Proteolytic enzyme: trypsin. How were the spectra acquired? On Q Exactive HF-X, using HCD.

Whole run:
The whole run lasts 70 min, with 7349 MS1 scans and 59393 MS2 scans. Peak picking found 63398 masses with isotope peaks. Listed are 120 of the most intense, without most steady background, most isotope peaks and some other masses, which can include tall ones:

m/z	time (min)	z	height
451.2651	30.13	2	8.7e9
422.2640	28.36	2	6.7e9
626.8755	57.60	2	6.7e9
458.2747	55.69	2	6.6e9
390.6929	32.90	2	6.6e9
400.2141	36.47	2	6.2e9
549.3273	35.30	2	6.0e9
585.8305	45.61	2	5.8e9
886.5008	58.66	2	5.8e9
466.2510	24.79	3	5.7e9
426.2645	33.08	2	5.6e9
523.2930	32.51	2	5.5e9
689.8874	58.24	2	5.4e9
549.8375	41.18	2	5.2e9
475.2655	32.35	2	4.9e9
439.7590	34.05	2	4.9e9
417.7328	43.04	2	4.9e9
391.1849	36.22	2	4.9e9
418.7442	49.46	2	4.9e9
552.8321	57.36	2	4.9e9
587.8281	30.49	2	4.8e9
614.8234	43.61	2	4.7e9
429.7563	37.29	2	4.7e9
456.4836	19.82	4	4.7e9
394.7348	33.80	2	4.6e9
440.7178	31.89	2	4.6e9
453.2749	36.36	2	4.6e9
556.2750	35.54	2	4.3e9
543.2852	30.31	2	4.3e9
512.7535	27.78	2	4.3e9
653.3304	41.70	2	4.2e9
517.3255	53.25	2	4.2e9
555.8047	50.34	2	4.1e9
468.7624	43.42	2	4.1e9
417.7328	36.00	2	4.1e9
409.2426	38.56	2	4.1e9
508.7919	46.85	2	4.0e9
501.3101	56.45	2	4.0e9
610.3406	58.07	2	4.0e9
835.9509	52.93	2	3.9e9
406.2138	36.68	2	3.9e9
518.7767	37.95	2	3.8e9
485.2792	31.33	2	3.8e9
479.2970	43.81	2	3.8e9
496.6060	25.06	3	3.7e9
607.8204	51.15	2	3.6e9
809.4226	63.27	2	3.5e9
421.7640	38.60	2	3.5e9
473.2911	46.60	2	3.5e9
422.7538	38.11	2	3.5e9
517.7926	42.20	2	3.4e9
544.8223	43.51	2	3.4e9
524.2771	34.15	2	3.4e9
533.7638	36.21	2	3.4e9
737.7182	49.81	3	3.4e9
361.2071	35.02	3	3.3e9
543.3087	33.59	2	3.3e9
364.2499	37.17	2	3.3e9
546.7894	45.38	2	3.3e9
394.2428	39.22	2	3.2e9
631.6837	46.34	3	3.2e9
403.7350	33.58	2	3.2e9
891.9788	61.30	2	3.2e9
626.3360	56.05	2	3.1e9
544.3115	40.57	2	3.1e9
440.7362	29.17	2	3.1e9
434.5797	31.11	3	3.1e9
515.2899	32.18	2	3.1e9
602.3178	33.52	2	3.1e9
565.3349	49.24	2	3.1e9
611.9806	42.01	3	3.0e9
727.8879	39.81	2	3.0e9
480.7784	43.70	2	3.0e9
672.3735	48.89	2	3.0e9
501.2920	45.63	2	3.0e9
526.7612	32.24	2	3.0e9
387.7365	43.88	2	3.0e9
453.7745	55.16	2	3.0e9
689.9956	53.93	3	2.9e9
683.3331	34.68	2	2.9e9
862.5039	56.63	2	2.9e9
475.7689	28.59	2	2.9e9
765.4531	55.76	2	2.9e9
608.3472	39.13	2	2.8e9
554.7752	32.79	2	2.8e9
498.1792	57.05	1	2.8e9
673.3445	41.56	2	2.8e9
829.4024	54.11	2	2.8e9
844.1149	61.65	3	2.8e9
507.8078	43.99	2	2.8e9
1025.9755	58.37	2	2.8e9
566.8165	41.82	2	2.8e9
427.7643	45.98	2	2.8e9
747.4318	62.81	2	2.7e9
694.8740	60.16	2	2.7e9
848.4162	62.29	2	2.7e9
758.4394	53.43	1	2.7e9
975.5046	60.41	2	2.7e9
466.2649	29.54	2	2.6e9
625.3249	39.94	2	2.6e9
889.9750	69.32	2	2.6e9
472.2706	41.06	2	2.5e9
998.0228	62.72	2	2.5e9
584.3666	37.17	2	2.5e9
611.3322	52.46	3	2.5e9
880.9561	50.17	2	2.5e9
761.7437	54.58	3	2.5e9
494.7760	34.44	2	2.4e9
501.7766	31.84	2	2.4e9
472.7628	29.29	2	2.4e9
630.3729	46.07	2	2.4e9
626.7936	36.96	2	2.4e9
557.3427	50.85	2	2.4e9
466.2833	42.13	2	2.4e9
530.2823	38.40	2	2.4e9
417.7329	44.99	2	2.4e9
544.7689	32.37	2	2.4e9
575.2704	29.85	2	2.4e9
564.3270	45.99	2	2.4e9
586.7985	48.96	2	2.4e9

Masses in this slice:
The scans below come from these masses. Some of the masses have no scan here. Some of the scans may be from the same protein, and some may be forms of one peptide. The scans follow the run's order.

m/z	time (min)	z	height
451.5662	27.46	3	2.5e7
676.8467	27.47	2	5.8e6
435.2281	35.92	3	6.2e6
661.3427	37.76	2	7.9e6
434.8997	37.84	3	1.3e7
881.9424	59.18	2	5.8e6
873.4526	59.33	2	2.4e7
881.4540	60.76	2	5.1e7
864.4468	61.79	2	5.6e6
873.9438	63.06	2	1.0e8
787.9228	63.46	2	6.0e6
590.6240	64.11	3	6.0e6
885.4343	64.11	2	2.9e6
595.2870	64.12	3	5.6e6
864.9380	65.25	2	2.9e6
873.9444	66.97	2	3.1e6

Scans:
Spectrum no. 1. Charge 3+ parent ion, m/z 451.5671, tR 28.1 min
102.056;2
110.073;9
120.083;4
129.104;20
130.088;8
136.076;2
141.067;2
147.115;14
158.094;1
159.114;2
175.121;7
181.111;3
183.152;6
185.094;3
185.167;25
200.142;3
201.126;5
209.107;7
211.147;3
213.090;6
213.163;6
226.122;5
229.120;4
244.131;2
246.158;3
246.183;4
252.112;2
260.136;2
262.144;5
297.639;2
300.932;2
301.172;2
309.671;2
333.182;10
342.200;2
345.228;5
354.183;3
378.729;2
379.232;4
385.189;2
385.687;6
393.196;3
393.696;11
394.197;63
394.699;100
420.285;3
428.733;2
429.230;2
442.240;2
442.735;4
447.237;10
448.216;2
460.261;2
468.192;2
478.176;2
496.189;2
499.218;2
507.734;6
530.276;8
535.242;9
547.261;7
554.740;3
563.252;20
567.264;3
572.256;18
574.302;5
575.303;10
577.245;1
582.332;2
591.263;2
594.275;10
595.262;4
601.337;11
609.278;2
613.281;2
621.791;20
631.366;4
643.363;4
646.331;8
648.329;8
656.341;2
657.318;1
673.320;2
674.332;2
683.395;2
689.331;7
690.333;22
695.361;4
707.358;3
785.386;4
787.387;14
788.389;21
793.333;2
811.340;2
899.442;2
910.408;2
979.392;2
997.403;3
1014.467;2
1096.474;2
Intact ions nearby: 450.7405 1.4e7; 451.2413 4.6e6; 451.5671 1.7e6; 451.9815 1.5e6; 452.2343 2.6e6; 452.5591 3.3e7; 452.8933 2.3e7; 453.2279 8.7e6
Peptide: M(+15.99)KDGVVIM(+15.99)NASR (0.90)
Fragment ions: {"y1-NH3": 158.09, "y1": 175.12, "y5 2+": 297.64, "y6 2+": 354.18, "y4-H2O": 429.23, "y4": 447.24, "y10-H2O 2+": 530.28, "b5": 547.26, "y5-NH3": 577.25, "b6-CH4SO": 582.33, "y5": 594.28, "y6-CH4SO": 643.36, "b6": 646.33, "y6-NH3": 690.33, "y6": 707.36}
Further peaks fit a co-eluting peptide: IVEDNHLSDADK/3 at m/z 452.56, with y1 147.12, b2 213.16, y2 262.14, y3 333.18, y5 535.24, y6 648.33, y7 785.39, y9 1014.47

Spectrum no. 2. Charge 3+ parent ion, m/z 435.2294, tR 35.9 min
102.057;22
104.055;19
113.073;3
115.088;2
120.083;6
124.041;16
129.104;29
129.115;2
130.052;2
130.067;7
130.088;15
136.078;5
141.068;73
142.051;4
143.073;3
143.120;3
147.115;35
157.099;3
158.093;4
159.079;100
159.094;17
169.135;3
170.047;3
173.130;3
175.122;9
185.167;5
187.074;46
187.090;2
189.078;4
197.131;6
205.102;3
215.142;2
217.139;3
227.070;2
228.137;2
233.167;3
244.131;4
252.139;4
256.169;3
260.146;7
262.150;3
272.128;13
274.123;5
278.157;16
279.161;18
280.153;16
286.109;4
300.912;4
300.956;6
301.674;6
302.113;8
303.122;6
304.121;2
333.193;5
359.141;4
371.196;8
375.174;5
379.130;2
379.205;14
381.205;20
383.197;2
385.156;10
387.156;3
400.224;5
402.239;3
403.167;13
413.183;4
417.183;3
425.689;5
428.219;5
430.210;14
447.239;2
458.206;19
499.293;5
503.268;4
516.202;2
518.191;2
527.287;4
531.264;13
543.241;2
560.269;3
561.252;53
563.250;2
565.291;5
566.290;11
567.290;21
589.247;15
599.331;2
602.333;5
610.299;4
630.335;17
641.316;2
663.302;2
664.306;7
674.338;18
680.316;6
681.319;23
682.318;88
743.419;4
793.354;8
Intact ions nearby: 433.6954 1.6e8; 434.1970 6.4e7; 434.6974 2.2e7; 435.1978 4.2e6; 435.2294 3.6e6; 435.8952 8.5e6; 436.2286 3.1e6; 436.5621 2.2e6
Peptide: MKDGVVIMN(-17.03)ASR (0.75); alternatively another sequence or form (0.25)
Fragment ions: {"imm M": 104.06, "imm R": 129.12, "y1-NH3": 158.09, "y1": 175.12, "b2": 260.15, "y2": 262.15, "y5-H2O 2+": 272.13, "y3": 333.19, "b3": 375.17, "y4-NH3": 413.18, "y4": 430.21, "a5": 503.27, "b5": 531.26, "y5-H2O": 543.24, "y5": 561.25, "b6": 630.34, "y6": 674.34, "b7": 743.42}

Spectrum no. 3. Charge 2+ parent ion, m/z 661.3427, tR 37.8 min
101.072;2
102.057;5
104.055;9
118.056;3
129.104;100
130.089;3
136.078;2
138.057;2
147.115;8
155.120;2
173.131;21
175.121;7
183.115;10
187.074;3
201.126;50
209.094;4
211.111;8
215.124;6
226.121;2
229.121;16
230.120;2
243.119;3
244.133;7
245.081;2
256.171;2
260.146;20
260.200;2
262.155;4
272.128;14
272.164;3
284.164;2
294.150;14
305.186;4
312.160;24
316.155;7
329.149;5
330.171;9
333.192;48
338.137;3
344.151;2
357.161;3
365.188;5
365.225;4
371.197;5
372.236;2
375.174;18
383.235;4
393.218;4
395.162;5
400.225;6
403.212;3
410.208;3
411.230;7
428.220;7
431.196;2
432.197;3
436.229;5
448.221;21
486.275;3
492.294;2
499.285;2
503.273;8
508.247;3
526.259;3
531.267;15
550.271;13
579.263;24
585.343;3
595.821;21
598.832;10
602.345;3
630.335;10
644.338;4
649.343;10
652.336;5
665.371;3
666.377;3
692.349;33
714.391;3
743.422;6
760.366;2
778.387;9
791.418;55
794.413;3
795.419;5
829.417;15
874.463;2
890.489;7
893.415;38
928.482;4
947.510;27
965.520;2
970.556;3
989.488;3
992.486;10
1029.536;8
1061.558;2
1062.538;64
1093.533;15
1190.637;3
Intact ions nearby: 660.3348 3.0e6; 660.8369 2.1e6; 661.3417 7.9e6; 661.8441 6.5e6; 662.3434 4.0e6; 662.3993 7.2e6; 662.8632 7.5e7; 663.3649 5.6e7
Peptide: MKDGVVIMN(+0.98)ASR (0.99)
Fragment ions: {"imm M": 104.06, "y1": 175.12, "internal-N(+0.98)A": 187.07, "b2-NH3": 243.12, "internal-KD": 244.13, "internal-GVV": 256.17, "b2": 260.15, "y2": 262.16, "internal-DGV": 272.13, "y3": 333.19, "b3-H2O": 357.16, "internal-DGVV": 371.20, "b3": 375.17, "internal-KDGV": 400.23, "y4-NH3": 431.20, "b4": 432.20, "y4": 448.22, "a5": 503.27, "b5": 531.27, "y5": 579.26, "y11 2+": 595.82, "a6": 602.35, "b6": 630.34, "precursor-H2O 2+": 652.34, "y6": 692.35, "b7": 743.42, "y7": 791.42, "b8": 874.46, "y8": 890.49, "y9": 947.51, "b9": 989.49, "y10": 1062.54, "y11": 1190.64}

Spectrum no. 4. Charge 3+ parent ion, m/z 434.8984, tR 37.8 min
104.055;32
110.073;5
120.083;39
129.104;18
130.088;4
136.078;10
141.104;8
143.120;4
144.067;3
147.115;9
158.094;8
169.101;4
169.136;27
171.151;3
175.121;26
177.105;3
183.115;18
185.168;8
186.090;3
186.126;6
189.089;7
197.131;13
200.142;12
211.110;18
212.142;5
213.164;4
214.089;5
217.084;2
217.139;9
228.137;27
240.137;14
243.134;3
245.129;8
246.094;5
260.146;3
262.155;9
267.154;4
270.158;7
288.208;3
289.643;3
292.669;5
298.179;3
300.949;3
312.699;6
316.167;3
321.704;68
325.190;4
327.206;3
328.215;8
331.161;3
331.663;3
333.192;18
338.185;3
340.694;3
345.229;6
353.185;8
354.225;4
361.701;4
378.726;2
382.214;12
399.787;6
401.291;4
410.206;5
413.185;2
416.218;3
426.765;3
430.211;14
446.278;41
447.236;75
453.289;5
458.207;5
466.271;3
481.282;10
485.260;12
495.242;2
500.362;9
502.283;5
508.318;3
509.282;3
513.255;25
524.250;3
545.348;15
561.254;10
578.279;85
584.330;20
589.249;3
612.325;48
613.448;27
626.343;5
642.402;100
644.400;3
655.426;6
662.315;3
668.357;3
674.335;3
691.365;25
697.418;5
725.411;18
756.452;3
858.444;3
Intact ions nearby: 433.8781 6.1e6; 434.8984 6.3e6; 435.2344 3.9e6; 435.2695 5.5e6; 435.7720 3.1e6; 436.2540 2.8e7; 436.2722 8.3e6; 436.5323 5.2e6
Against scan 3, the neutral mass is about 19.00 Da lighter. Recurring here: that scan's b2, y1, y2 and y3.
Peptide: MKD(-18.01)GVVIMNASR (0.85); alternatively another sequence or form (0.15)
Fragment ions: {"imm M": 104.06, "y1-NH3": 158.09, "y1": 175.12, "y2-NH3": 245.13, "b2": 260.15, "y2": 262.16, "y5 2+": 289.64, "y3-NH3": 316.17, "y3": 333.19, "internal-D(-18.01)GVV": 353.19, "internal-KD(-18.01)GV": 382.21, "y4-NH3": 430.21, "y4": 447.24, "a5": 485.26, "b5-H2O": 495.24, "b5": 513.26, "y5-NH3": 561.25, "y5": 578.28, "a6": 584.33, "b6": 612.33, "y6-NH3": 674.34, "y6": 691.37, "a7": 697.42, "b7": 725.41}

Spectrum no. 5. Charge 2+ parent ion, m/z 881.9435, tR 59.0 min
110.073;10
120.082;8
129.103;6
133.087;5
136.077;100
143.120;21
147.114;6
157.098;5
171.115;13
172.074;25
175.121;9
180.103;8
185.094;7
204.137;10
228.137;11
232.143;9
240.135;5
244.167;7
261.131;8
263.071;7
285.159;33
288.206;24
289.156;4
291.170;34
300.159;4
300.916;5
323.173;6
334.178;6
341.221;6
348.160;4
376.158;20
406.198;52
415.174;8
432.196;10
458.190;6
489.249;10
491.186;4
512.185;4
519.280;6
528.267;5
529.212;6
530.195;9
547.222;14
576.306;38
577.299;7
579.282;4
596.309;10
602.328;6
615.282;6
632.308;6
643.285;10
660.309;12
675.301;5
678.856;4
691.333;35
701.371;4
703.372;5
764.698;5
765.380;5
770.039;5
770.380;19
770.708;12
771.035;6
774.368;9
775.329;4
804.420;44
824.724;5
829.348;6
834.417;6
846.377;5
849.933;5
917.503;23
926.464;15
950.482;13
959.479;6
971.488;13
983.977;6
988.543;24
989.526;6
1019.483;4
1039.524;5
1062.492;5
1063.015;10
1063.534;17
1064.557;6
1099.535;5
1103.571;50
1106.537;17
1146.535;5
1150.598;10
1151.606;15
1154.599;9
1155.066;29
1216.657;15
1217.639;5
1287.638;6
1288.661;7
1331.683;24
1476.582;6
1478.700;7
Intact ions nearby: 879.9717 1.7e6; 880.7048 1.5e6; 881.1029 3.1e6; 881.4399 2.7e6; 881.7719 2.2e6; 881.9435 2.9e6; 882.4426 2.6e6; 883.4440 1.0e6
Peptide: GNLM(+15.99)DIDAIIDGLN(+0.98)SGK (0.99)
Fragment ions: {"y1-H2O": 129.10, "internal-GL-CO": 143.12, "y1": 147.11, "internal-GL": 171.12, "b2": 172.07, "y2": 204.14, "internal-NL": 228.14, "internal-LM(+15.99)": 261.13, "internal-M(+15.99)D": 263.07, "b3": 285.16, "y3": 291.17, "internal-IDA": 300.16, "internal-LM(+15.99)D": 376.16, "y4": 406.20, "b4-NH3": 415.17, "b4": 432.20, "internal-M(+15.99)DID": 491.19, "y5": 519.28, "b5-H2O": 529.21, "b5-NH3": 530.20, "b5": 547.22, "y6": 576.31, "b6-CH4SO": 596.31, "b6-NH3": 643.29, "b6": 660.31, "y7": 691.33, "y8": 804.42, "b8-NH3": 829.35, "b8": 846.38, "y9": 917.50, "y10": 988.54, "y11": 1103.57, "y12": 1216.66, "y13": 1331.68}

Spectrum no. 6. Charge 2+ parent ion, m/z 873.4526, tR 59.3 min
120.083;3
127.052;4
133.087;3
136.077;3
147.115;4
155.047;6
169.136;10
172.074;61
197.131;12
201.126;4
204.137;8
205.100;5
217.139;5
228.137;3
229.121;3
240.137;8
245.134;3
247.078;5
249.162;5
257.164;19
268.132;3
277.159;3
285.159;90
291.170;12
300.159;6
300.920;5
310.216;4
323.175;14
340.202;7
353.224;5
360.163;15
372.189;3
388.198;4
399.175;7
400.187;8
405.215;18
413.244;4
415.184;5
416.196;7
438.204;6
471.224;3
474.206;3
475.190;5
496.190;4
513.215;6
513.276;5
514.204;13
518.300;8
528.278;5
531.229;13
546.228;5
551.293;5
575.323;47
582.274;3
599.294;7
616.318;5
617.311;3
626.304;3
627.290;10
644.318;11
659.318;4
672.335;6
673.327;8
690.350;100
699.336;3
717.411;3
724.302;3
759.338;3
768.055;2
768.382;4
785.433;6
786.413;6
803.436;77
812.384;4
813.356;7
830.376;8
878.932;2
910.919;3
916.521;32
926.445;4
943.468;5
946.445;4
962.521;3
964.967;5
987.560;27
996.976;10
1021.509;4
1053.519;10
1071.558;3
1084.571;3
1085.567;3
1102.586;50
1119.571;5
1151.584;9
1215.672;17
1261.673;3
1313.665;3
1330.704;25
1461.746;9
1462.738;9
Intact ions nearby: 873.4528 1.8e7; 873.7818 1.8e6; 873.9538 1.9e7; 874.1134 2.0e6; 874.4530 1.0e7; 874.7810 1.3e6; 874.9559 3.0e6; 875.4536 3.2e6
Against scan 5, this peptide measures about 16.98 Da lighter. The peaks in common include scan 5's b2, b3, y1, y2 and y3.
Peptide: GNLMDIDAIIDGLNSGK (0.99)
Fragment ions: {"y1": 147.12, "b2-NH3": 155.05, "b2": 172.07, "internal-DI-CO": 201.13, "y2": 204.14, "internal-LM-CO": 217.14, "internal-NL": 228.14, "internal-DI": 229.12, "internal-LM": 245.13, "internal-MD": 247.08, "a3": 257.16, "b3-NH3": 268.13, "b3": 285.16, "y3": 291.17, "internal-IDA": 300.16, "internal-LMD": 360.16, "b4-NH3": 399.18, "internal-DGLN": 400.19, "y4": 405.22, "internal-IDAI": 413.24, "internal-NLMD": 474.21, "internal-MDID": 475.19, "b5-H2O": 513.22, "b5-NH3": 514.20, "y5": 518.30, "b5": 531.23, "y6": 575.32, "a6": 616.32, "b6-H2O": 626.30, "b6-NH3": 627.29, "b6": 644.32, "y7-H2O": 672.34, "y7-NH3": 673.33, "y7": 690.35, "b7": 759.34, "y8-H2O": 785.43, "y8-NH3": 786.41, "y8": 803.44, "b8-NH3": 813.36, "b8": 830.38, "y9": 916.52, "b9-NH3": 926.45, "b9": 943.47, "y10": 987.56, "y11-H2O": 1084.57, "y11-NH3": 1085.57, "y11": 1102.59, "y12": 1215.67, "y13-NH3": 1313.67, "y13": 1330.70, "y14": 1461.75, "y14 isotope": 1462.74}

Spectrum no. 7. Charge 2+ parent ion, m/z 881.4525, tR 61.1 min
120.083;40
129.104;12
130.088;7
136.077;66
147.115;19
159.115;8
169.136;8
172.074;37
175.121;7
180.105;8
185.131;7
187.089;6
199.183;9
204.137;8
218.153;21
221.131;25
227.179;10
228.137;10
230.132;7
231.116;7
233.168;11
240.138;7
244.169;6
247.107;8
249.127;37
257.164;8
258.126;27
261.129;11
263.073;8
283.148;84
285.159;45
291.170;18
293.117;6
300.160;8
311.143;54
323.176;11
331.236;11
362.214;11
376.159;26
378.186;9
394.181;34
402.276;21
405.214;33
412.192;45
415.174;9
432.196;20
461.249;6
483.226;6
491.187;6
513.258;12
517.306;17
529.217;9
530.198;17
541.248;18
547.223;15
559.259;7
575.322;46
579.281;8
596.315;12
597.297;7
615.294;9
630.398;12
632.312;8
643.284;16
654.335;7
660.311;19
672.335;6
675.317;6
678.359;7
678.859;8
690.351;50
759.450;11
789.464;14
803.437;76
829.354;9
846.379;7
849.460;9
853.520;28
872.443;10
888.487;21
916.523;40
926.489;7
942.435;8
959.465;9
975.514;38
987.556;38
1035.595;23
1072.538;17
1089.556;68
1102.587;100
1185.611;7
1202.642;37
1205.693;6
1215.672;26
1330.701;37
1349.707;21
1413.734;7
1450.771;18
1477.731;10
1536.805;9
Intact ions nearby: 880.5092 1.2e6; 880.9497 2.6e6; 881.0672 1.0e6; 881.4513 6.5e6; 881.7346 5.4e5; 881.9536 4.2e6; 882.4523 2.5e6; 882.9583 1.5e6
Compared with scan 5, this peptide measures about 0.98 Da lighter. Recurring here: scan 5's b3, b4, b5, b6, b8, y1, y2 and y3. Moved by the same mass: that scan's y4 to 405.21, y6 to 575.32, y7 to 690.35, y8 to 803.44, y9 to 916.52.
Peptide: GNLM(+15.99)DIDAIIDGLNSGK (0.99)
Fragment ions: {"y1-H2O": 129.10, "y1-NH3": 130.09, "y1": 147.12, "b2": 172.07, "y2": 204.14, "a3": 257.16, "b3": 285.16, "y3": 291.17, "internal-IDA": 300.16, "internal-LM(+15.99)D": 376.16, "y4": 405.21, "b4-NH3": 415.17, "b4": 432.20, "b5-CH4SO": 483.23, "internal-M(+15.99)DID": 491.19, "b5-H2O": 529.22, "b5-NH3": 530.20, "b5": 547.22, "y6": 575.32, "b6-CH4SO": 596.32, "a6": 632.31, "b6-NH3": 643.28, "b6": 660.31, "y7-H2O": 672.34, "y7": 690.35, "y8": 803.44, "b8-NH3": 829.35, "b8": 846.38, "precursor-H2O 2+": 872.44, "y9": 916.52, "b9-NH3": 942.44, "b9": 959.47, "y10": 987.56, "b10": 1072.54, "y11": 1102.59, "y12": 1215.67, "y13": 1330.70, "y14-CH4SO": 1413.73, "y14": 1477.73}

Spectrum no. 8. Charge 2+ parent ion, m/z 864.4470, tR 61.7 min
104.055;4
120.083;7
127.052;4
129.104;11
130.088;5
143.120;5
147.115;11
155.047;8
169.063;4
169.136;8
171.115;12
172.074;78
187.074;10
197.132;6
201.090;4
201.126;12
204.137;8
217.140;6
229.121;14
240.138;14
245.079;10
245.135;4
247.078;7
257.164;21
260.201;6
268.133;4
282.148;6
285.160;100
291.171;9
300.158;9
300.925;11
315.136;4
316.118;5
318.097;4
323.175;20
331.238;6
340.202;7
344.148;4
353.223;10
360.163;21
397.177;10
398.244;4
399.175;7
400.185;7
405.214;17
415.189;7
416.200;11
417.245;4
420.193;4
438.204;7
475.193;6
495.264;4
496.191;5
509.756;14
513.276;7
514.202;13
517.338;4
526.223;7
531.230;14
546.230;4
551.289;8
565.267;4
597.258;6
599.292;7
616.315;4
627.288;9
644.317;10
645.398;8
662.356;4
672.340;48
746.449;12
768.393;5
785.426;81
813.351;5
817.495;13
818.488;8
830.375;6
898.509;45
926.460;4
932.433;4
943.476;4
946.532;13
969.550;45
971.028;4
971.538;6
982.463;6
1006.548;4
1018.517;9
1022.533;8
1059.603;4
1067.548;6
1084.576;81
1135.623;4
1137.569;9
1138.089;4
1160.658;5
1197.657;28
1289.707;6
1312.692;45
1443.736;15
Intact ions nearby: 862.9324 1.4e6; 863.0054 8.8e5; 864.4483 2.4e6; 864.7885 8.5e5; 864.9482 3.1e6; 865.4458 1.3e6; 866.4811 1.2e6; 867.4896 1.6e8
Against scan 6, the neutral mass is about 18.01 Da lighter. The peaks in common include that scan's b5, b6, b8, b9, y1, y2, y3 and y4. Shifted by that mass: that scan's y7 to 672.34, y8 to 785.43, y9 to 898.51, y10 to 969.55, y11 to 1084.58.
Peptide: GNLMDIDAIID(-18.01)GLNSGK (0.85); alternatively another sequence or form (0.15)
Fragment ions: {"imm M": 104.06, "y1-H2O": 129.10, "y1-NH3": 130.09, "internal-GL-CO": 143.12, "y1": 147.12, "b2-NH3": 155.05, "internal-GL": 171.12, "b2": 172.07, "internal-DA": 187.07, "internal-DI-CO": 201.13, "y2": 204.14, "internal-LM-CO": 217.14, "internal-DI": 229.12, "internal-LM": 245.14, "internal-MD": 247.08, "a3": 257.16, "b3-NH3": 268.13, "b3": 285.16, "y3": 291.17, "internal-IDA": 300.16, "internal-DID": 344.15, "internal-LMD": 360.16, "b4-NH3": 399.18, "y4": 405.21, "internal-DIDA": 415.19, "b4": 416.20, "internal-MDID": 475.19, "b5-NH3": 514.20, "b5": 531.23, "b6-NH3": 627.29, "b6": 644.32, "y7": 672.34, "y8-NH3": 768.39, "y8": 785.43, "b8-NH3": 813.35, "b8": 830.38, "y9": 898.51, "b9": 943.48, "y10": 969.55, "y11-NH3": 1067.55, "y11": 1084.58, "y12": 1197.66, "y13": 1312.69, "y14": 1443.74}

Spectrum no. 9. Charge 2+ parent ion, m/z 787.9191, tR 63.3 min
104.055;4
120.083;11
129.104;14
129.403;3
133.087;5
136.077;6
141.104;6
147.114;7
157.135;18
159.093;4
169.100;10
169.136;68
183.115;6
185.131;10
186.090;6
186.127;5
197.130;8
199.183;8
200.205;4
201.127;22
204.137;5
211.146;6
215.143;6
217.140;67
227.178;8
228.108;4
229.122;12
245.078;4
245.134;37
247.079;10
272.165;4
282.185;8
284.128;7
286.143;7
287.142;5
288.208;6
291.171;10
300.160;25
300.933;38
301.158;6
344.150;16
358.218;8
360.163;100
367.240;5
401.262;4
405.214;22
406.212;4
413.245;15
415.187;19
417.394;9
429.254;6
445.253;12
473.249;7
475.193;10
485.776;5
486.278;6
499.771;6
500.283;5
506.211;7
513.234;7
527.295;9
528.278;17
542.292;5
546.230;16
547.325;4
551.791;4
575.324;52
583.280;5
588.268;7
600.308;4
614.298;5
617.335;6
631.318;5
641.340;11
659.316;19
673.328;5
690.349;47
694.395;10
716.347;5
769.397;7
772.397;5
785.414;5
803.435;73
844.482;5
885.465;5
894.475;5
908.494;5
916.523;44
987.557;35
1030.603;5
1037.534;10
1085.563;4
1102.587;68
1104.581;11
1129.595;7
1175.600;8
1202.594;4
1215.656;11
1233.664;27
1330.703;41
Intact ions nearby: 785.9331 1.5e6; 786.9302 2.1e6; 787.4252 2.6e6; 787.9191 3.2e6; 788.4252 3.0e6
Against scan 6, this peptide measures about 171.07 Da lighter. Recurring here: scan 6's y6, y7, y8, y9, y10, y11, y12 and y13. Shifted by that mass: scan 6's b5 to 360.16 (b3 here), b6 to 473.25 (b4 here), b7 to 588.27 (b5 here), b8 to 659.32 (b6 here), b9 to 772.40 (b7 here).
Peptide: LMDIDAIIDGLNSGK (0.99)
Fragment ions: {"imm M": 104.06, "y1-H2O": 129.10, "y1": 147.11, "internal-AI-CO": 157.14, "internal-AI": 185.13, "y2-H2O": 186.13, "internal-II-CO": 199.18, "internal-DI-CO": 201.13, "y2": 204.14, "a2": 217.14, "internal-II": 227.18, "internal-DI": 229.12, "b2": 245.13, "internal-MD": 247.08, "internal-IDG": 286.14, "y3": 291.17, "internal-IDA": 300.16, "internal-DID": 344.15, "b3": 360.16, "y4": 405.21, "internal-IDAI": 413.25, "internal-DIDA": 415.19, "a4": 445.25, "b4": 473.25, "internal-MDID": 475.19, "y10-NH3 2+": 485.78, "y10-NH3 2+ isotope": 486.28, "y5-H2O": 500.28, "y11 2+": 551.79, "y6": 575.32, "b5": 588.27, "a6": 631.32, "b6": 659.32, "y7-NH3": 673.33, "y7": 690.35, "b7": 772.40, "y8-H2O": 785.41, "y8": 803.44, "y9": 916.52, "y10": 987.56, "y11-NH3": 1085.56, "y11": 1102.59, "y12": 1215.66, "y13": 1330.70}

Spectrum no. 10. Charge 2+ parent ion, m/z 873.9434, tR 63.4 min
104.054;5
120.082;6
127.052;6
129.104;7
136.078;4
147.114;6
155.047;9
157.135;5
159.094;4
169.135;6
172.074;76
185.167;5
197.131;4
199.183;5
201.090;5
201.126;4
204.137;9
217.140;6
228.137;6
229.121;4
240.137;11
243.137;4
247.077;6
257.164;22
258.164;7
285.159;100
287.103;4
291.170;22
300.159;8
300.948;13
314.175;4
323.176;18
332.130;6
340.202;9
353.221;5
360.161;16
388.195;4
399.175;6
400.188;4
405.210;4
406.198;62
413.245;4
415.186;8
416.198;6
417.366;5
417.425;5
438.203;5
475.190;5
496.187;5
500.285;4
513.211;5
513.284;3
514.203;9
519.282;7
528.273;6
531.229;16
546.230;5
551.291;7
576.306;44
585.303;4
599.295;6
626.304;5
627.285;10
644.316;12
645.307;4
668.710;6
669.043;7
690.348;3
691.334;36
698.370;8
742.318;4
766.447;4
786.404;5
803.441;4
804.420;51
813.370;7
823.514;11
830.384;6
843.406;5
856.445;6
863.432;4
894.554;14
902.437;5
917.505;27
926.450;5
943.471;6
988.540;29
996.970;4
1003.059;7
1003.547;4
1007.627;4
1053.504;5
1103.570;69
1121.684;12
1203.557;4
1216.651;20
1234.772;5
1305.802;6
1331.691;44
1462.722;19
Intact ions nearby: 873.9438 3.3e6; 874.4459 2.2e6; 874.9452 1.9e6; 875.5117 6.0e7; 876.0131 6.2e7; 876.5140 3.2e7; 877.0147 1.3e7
Compared with scan 6, this peptide measures about 0.98 Da heavier. Recurring here: scan 6's b3, b5, b6, b8, b9, y1, y2 and y3. Moved by the same mass: that scan's y4 to 406.20, y5 to 519.28, y6 to 576.31, y7 to 691.33, y8 to 804.42.
Peptide: GNLMDIDAIIDGLN(+0.98)SGK (0.99)
Fragment ions: {"imm M": 104.05, "y1-H2O": 129.10, "y1": 147.11, "b2-NH3": 155.05, "b2": 172.07, "internal-DI-CO": 201.13, "y2": 204.14, "internal-NL": 228.14, "internal-DI": 229.12, "internal-MD": 247.08, "a3": 257.16, "b3": 285.16, "y3": 291.17, "internal-IDA": 300.16, "internal-LMD": 360.16, "b4-NH3": 399.18, "y4": 406.20, "internal-IDAI": 413.25, "internal-DIDA": 415.19, "b4": 416.20, "internal-MDID": 475.19, "b5-NH3": 514.20, "y5": 519.28, "b5": 531.23, "y6": 576.31, "b6-H2O": 626.30, "b6-NH3": 627.29, "b6": 644.32, "y7": 691.33, "b7-NH3": 742.32, "y8-H2O": 786.40, "y8": 804.42, "b8": 830.38, "y9": 917.51, "b9-NH3": 926.45, "b9": 943.47, "y10": 988.54, "y11": 1103.57, "y12": 1216.65, "y13": 1331.69, "y14": 1462.72}

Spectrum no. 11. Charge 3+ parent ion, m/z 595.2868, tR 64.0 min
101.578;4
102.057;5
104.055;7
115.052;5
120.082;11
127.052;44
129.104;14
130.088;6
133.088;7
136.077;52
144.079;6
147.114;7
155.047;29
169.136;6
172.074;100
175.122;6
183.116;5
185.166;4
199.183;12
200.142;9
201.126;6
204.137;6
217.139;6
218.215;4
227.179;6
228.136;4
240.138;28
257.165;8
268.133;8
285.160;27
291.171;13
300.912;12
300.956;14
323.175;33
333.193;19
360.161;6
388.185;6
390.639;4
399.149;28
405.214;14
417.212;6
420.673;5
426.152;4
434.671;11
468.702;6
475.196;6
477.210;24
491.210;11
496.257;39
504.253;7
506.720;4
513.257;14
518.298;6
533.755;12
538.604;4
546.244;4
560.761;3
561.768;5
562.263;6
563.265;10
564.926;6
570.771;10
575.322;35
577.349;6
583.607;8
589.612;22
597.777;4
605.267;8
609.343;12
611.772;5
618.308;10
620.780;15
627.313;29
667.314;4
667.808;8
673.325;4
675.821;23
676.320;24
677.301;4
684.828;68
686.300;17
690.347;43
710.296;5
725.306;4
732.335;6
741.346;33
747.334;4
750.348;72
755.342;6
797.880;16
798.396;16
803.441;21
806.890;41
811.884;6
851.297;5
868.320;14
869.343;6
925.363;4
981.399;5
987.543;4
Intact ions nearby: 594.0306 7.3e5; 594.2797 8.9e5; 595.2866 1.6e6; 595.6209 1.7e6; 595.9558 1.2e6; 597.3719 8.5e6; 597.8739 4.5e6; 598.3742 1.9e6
Relative to scan 6, this peptide measures about 37.95 Da heavier. The peaks in common include that scan's y1, y2, y3, y4, y5, y6, y7 and y8. Moved by the same mass: scan 6's b8 to 868.32.
Peptide: GNLMDIDAIIDGLNSGK plus a calcium ion in place of two protons (+37.947 Da), site not determined (0.90)
Fragment ions: {"imm M": 104.06, "y1-H2O": 129.10, "y1-NH3": 130.09, "a2": 144.08, "y1": 147.11, "b2-NH3": 155.05, "b2": 172.07, "internal-II-CO": 199.18, "internal-NL-CO": 200.14, "y2": 204.14, "internal-II": 227.18, "internal-NL": 228.14, "a3": 257.17, "b3-NH3": 268.13, "b3": 285.16, "y3": 291.17, "internal-LMD": 360.16, "y4-NH3": 388.19, "y4": 405.21, "y5": 518.30, "y11-H2O 2+": 561.77, "y11-NH3 2+": 562.26, "y11 2+": 570.77, "y6": 575.32, "precursor-NH3 3+": 589.61, "y12-H2O 2+": 618.31, "y12 2+": 627.31, "y7-NH3": 673.33, "y13-H2O 2+": 675.82, "y13-NH3 2+": 676.32, "y13 2+": 684.83, "y7": 690.35, "y14-H2O 2+": 741.35, "y14 2+": 750.35, "y15-H2O 2+": 797.88, "y8": 803.44, "y15 2+": 806.89, "b8-NH3": 851.30, "b8": 868.32}

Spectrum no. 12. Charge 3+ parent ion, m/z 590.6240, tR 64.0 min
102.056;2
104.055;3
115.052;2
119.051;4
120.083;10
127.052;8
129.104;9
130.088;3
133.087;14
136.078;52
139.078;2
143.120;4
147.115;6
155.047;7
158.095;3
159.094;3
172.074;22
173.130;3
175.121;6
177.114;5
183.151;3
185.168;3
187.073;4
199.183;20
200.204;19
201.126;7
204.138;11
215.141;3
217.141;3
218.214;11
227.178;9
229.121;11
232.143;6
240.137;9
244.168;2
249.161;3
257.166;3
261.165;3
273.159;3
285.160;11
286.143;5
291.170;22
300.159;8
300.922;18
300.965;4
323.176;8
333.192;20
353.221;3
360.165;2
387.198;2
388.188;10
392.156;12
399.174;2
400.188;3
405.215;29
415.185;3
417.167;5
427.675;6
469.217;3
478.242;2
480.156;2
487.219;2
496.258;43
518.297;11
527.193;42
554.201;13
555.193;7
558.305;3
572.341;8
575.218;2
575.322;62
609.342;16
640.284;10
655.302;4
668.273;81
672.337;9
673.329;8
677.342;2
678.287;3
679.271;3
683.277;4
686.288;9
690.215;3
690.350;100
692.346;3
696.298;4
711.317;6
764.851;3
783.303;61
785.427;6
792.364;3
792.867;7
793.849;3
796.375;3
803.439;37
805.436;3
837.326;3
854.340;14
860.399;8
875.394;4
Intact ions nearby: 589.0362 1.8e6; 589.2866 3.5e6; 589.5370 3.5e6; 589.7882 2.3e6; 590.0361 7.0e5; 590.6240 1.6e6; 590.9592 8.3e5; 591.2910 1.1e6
Relative to scan 6, this peptide measures about 23.96 Da heavier. Recurring here: scan 6's y1, y2, y3, y4, y5, y6, y7 and y8. Shifted by that mass: scan 6's b5 to 555.19, b6 to 668.27, b7 to 783.30, b8 to 854.34.
Peptide: GNLMDIDAIIDGLNSGK with an aluminium ion in place of three protons (+23.958 Da); the site is not settled (0.90)
Fragment ions: {"imm M": 104.06, "y1-H2O": 129.10, "y1-NH3": 130.09, "y1": 147.12, "b2-NH3": 155.05, "b2": 172.07, "internal-DA": 187.07, "internal-II-CO": 199.18, "internal-ID-CO": 201.13, "y2": 204.14, "internal-II": 227.18, "internal-ID": 229.12, "a3": 257.17, "y3-H2O": 273.16, "b3": 285.16, "internal-IDG": 286.14, "y3": 291.17, "internal-IDA": 300.16, "y4-NH3": 388.19, "b4-NH3": 399.17, "internal-DGLN": 400.19, "y4": 405.22, "y5": 518.30, "a5": 527.19, "b5": 555.19, "y6": 575.32, "b6": 668.27, "y7-H2O": 672.34, "y7-NH3": 673.33, "y7": 690.35, "b7": 783.30, "y8-H2O": 785.43, "y8": 803.44, "b8": 854.34}

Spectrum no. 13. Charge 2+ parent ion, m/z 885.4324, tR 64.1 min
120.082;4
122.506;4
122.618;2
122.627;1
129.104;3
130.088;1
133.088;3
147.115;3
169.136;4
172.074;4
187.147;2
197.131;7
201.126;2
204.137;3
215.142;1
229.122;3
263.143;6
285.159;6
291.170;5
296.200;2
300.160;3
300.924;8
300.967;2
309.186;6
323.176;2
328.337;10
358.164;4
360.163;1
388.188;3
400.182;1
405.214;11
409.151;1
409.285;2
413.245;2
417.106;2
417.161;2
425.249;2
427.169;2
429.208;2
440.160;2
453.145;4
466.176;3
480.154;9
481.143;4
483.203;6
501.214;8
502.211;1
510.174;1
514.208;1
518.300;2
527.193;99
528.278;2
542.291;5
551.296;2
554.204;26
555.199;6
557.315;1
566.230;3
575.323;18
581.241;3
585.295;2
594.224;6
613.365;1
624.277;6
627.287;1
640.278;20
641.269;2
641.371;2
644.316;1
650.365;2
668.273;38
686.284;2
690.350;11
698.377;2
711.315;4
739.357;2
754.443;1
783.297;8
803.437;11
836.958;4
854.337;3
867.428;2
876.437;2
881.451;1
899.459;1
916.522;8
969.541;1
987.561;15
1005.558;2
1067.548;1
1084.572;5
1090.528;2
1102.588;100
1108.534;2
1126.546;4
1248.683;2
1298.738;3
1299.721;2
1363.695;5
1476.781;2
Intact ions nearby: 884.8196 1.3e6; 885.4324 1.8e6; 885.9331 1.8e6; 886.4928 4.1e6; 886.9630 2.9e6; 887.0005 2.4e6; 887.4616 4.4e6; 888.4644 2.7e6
The same neutral mass as scan 12, in a different charge state and at about the same time. A modification may sit on another residue here, which would move the fragments between the two sites. The peaks in common include scan 12's y1, y2, y3, y4, y5, y6, y7 and y8.
Peptide: GNLMDIDAIIDGLNSGK and an aluminium ion in place of three protons (+23.958 Da), position not fixed by the fragments (0.90)
Fragment ions: {"y1-H2O": 129.10, "y1-NH3": 130.09, "y1": 147.12, "b2": 172.07, "y2": 204.14, "b3": 285.16, "y3": 291.17, "y4-NH3": 388.19, "y4": 405.21, "b5-NH3": 514.21, "y5": 518.30, "y6-H2O": 557.32, "y6": 575.32, "b6-NH3": 627.29, "b6": 644.32, "y7": 690.35, "b7": 783.30, "y8": 803.44, "b8": 854.34, "y9": 916.52, "y10-H2O": 969.54, "y10": 987.56, "y11-H2O": 1108.53, "y11": 1126.55}

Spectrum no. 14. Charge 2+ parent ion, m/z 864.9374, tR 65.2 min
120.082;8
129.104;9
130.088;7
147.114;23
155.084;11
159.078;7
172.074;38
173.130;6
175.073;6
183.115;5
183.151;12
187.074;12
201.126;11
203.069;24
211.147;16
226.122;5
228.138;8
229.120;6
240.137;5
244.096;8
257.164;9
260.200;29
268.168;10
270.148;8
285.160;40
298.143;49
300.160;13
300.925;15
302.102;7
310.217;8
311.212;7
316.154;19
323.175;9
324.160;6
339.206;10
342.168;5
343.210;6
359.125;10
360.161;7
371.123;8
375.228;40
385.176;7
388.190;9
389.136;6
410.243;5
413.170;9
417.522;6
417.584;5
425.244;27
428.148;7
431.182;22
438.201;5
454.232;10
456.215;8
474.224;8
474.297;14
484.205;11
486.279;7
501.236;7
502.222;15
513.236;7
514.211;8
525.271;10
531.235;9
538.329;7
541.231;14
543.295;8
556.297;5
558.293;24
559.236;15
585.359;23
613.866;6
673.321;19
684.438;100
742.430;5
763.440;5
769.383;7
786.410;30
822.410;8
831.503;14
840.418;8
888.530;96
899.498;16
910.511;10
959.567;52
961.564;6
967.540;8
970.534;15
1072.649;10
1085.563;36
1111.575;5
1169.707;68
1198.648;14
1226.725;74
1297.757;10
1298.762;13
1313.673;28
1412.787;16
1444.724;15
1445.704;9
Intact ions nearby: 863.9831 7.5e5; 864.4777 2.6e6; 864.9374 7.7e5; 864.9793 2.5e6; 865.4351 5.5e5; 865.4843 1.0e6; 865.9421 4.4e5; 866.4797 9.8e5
Compared with scan 6, the neutral mass is about 17.03 Da lighter. Shared peaks include scan 6's b2, b3, b5 and y1. Shifted by that mass: that scan's y4 to 388.19, y6 to 558.29, y7 to 673.32, y8 to 786.41, y9 to 899.50.
Peptide: GNLMDIDAIIDGLN(-17.03)SGK (0.70); alternatively another sequence or form (0.30)
Fragment ions: {"y1-H2O": 129.10, "y1-NH3": 130.09, "y1": 147.11, "b2": 172.07, "a3": 257.16, "b3": 285.16, "internal-LN(-17.03)S": 298.14, "internal-IDA": 300.16, "internal-LMD": 360.16, "y4": 388.19, "b5-NH3": 514.21, "b5": 531.24, "y6": 558.29, "y7": 673.32, "y8-NH3": 769.38, "y8": 786.41, "y9": 899.50, "y10": 970.53, "y11": 1085.56, "y12": 1198.65, "y13": 1313.67, "y14": 1444.72}

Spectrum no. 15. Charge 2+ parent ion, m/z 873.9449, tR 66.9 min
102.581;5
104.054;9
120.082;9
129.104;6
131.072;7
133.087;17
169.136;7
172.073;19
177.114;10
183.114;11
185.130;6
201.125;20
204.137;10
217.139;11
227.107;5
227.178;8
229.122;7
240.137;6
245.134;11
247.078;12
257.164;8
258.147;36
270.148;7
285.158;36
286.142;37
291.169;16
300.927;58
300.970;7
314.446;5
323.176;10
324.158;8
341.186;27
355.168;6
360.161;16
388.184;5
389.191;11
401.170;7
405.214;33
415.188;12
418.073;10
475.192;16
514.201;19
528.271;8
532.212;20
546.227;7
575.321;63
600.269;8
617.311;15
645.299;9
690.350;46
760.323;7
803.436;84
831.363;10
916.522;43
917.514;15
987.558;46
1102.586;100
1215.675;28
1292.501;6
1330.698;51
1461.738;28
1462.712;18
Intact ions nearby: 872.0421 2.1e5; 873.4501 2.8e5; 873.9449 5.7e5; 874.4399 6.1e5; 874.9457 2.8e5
Compared with scan 6, this peptide measures about 0.98 Da heavier. Recurring here: scan 6's y7, y8, y9, y10, y11, y12, y13 and y14. Moved by the same mass: scan 6's b3 to 286.14, b5 to 532.21, b6 to 645.30, b7 to 760.32, b8 to 831.36.
Peptide: GN(+0.98)LMDIDAIIDGLNSGK (0.65); alternatively another sequence or form (0.35)
Fragment ions: {"imm M": 104.05, "y1-H2O": 129.10, "internal-AI": 185.13, "internal-N(+0.98)L-CO": 201.13, "y2": 204.14, "internal-LM-CO": 217.14, "internal-II": 227.18, "internal-N(+0.98)L": 229.12, "internal-LM": 245.13, "internal-MD": 247.08, "a3": 258.15, "internal-GLN": 285.16, "b3": 286.14, "y3": 291.17, "internal-N(+0.98)LM": 360.16, "y4-NH3": 388.18, "y4": 405.21, "internal-DIDA": 415.19, "internal-N(+0.98)LMD": 475.19, "b5-H2O": 514.20, "b5": 532.21, "y6": 575.32, "b6": 645.30, "y7": 690.35, "b7": 760.32, "y8": 803.44, "b8": 831.36, "y9": 916.52, "y10": 987.56, "y11": 1102.59, "y12": 1215.68, "y13": 1330.70, "y14": 1461.74}

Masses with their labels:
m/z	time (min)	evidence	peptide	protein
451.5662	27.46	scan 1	M(+15.99)KDGVVIM(+15.99)NASR	D-2-hydroxyacid dehydrogenase (A0A9Q3SW06)
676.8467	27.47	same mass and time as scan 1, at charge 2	M(+15.99)KDGVVIM(+15.99)NASR	D-2-hydroxyacid dehydrogenase (A0A9Q3SW06)
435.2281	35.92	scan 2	MKDGVVIMN(-17.03)ASR (uncertain)	D-2-hydroxyacid dehydrogenase (A0A9Q3SW06), if the peptide is right
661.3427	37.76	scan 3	MKDGVVIMN(+0.98)ASR	D-2-hydroxyacid dehydrogenase (A0A9Q3SW06)
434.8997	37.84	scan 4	MKD(-18.01)GVVIMNASR	D-2-hydroxyacid dehydrogenase (A0A9Q3SW06)
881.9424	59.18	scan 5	GNLM(+15.99)DIDAIIDGLN(+0.98)SGK	D-2-hydroxyacid dehydrogenase (A0A9Q3SW06)
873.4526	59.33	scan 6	GNLMDIDAIIDGLNSGK	D-2-hydroxyacid dehydrogenase (A0A9Q3SW06)
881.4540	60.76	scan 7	GNLM(+15.99)DIDAIIDGLNSGK	D-2-hydroxyacid dehydrogenase (A0A9Q3SW06)
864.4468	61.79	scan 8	GNLMDIDAIID(-18.01)GLNSGK	D-2-hydroxyacid dehydrogenase (A0A9Q3SW06)
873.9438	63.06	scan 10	GNLMDIDAIIDGLN(+0.98)SGK	D-2-hydroxyacid dehydrogenase (A0A9Q3SW06)
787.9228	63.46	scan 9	LMDIDAIIDGLNSGK	D-2-hydroxyacid dehydrogenase (A0A9Q3SW06)
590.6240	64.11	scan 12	GNLMDIDAIIDGLNSGK with an aluminium ion in place of three protons (+23.958 Da) (unlocalised)	D-2-hydroxyacid dehydrogenase (A0A9Q3SW06)
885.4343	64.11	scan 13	GNLMDIDAIIDGLNSGK with an aluminium ion in place of three protons (+23.958 Da); the site is not settled	D-2-hydroxyacid dehydrogenase (A0A9Q3SW06)
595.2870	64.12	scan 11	GNLMDIDAIIDGLNSGK plus a calcium ion in place of two protons (+37.947 Da), site not determined	D-2-hydroxyacid dehydrogenase (A0A9Q3SW06)
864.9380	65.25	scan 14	GNLMDIDAIIDGLN(-17.03)SGK (uncertain)	D-2-hydroxyacid dehydrogenase (A0A9Q3SW06), if the peptide is right
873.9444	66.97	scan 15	GN(+0.98)LMDIDAIIDGLNSGK (uncertain)	D-2-hydroxyacid dehydrogenase (A0A9Q3SW06), if the peptide is right

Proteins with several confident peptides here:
- Scans 1, 3, 4, 5, 6, 7, 8, 9, 10, 11, 12 and 13: 3 peptides of D-2-hydroxyacid dehydrogenase (C122C_0985, A0A9Q3SW06). These scans cover residues 224-252 of its 331 residues. Scans 2, 14 and 15 may belong here too.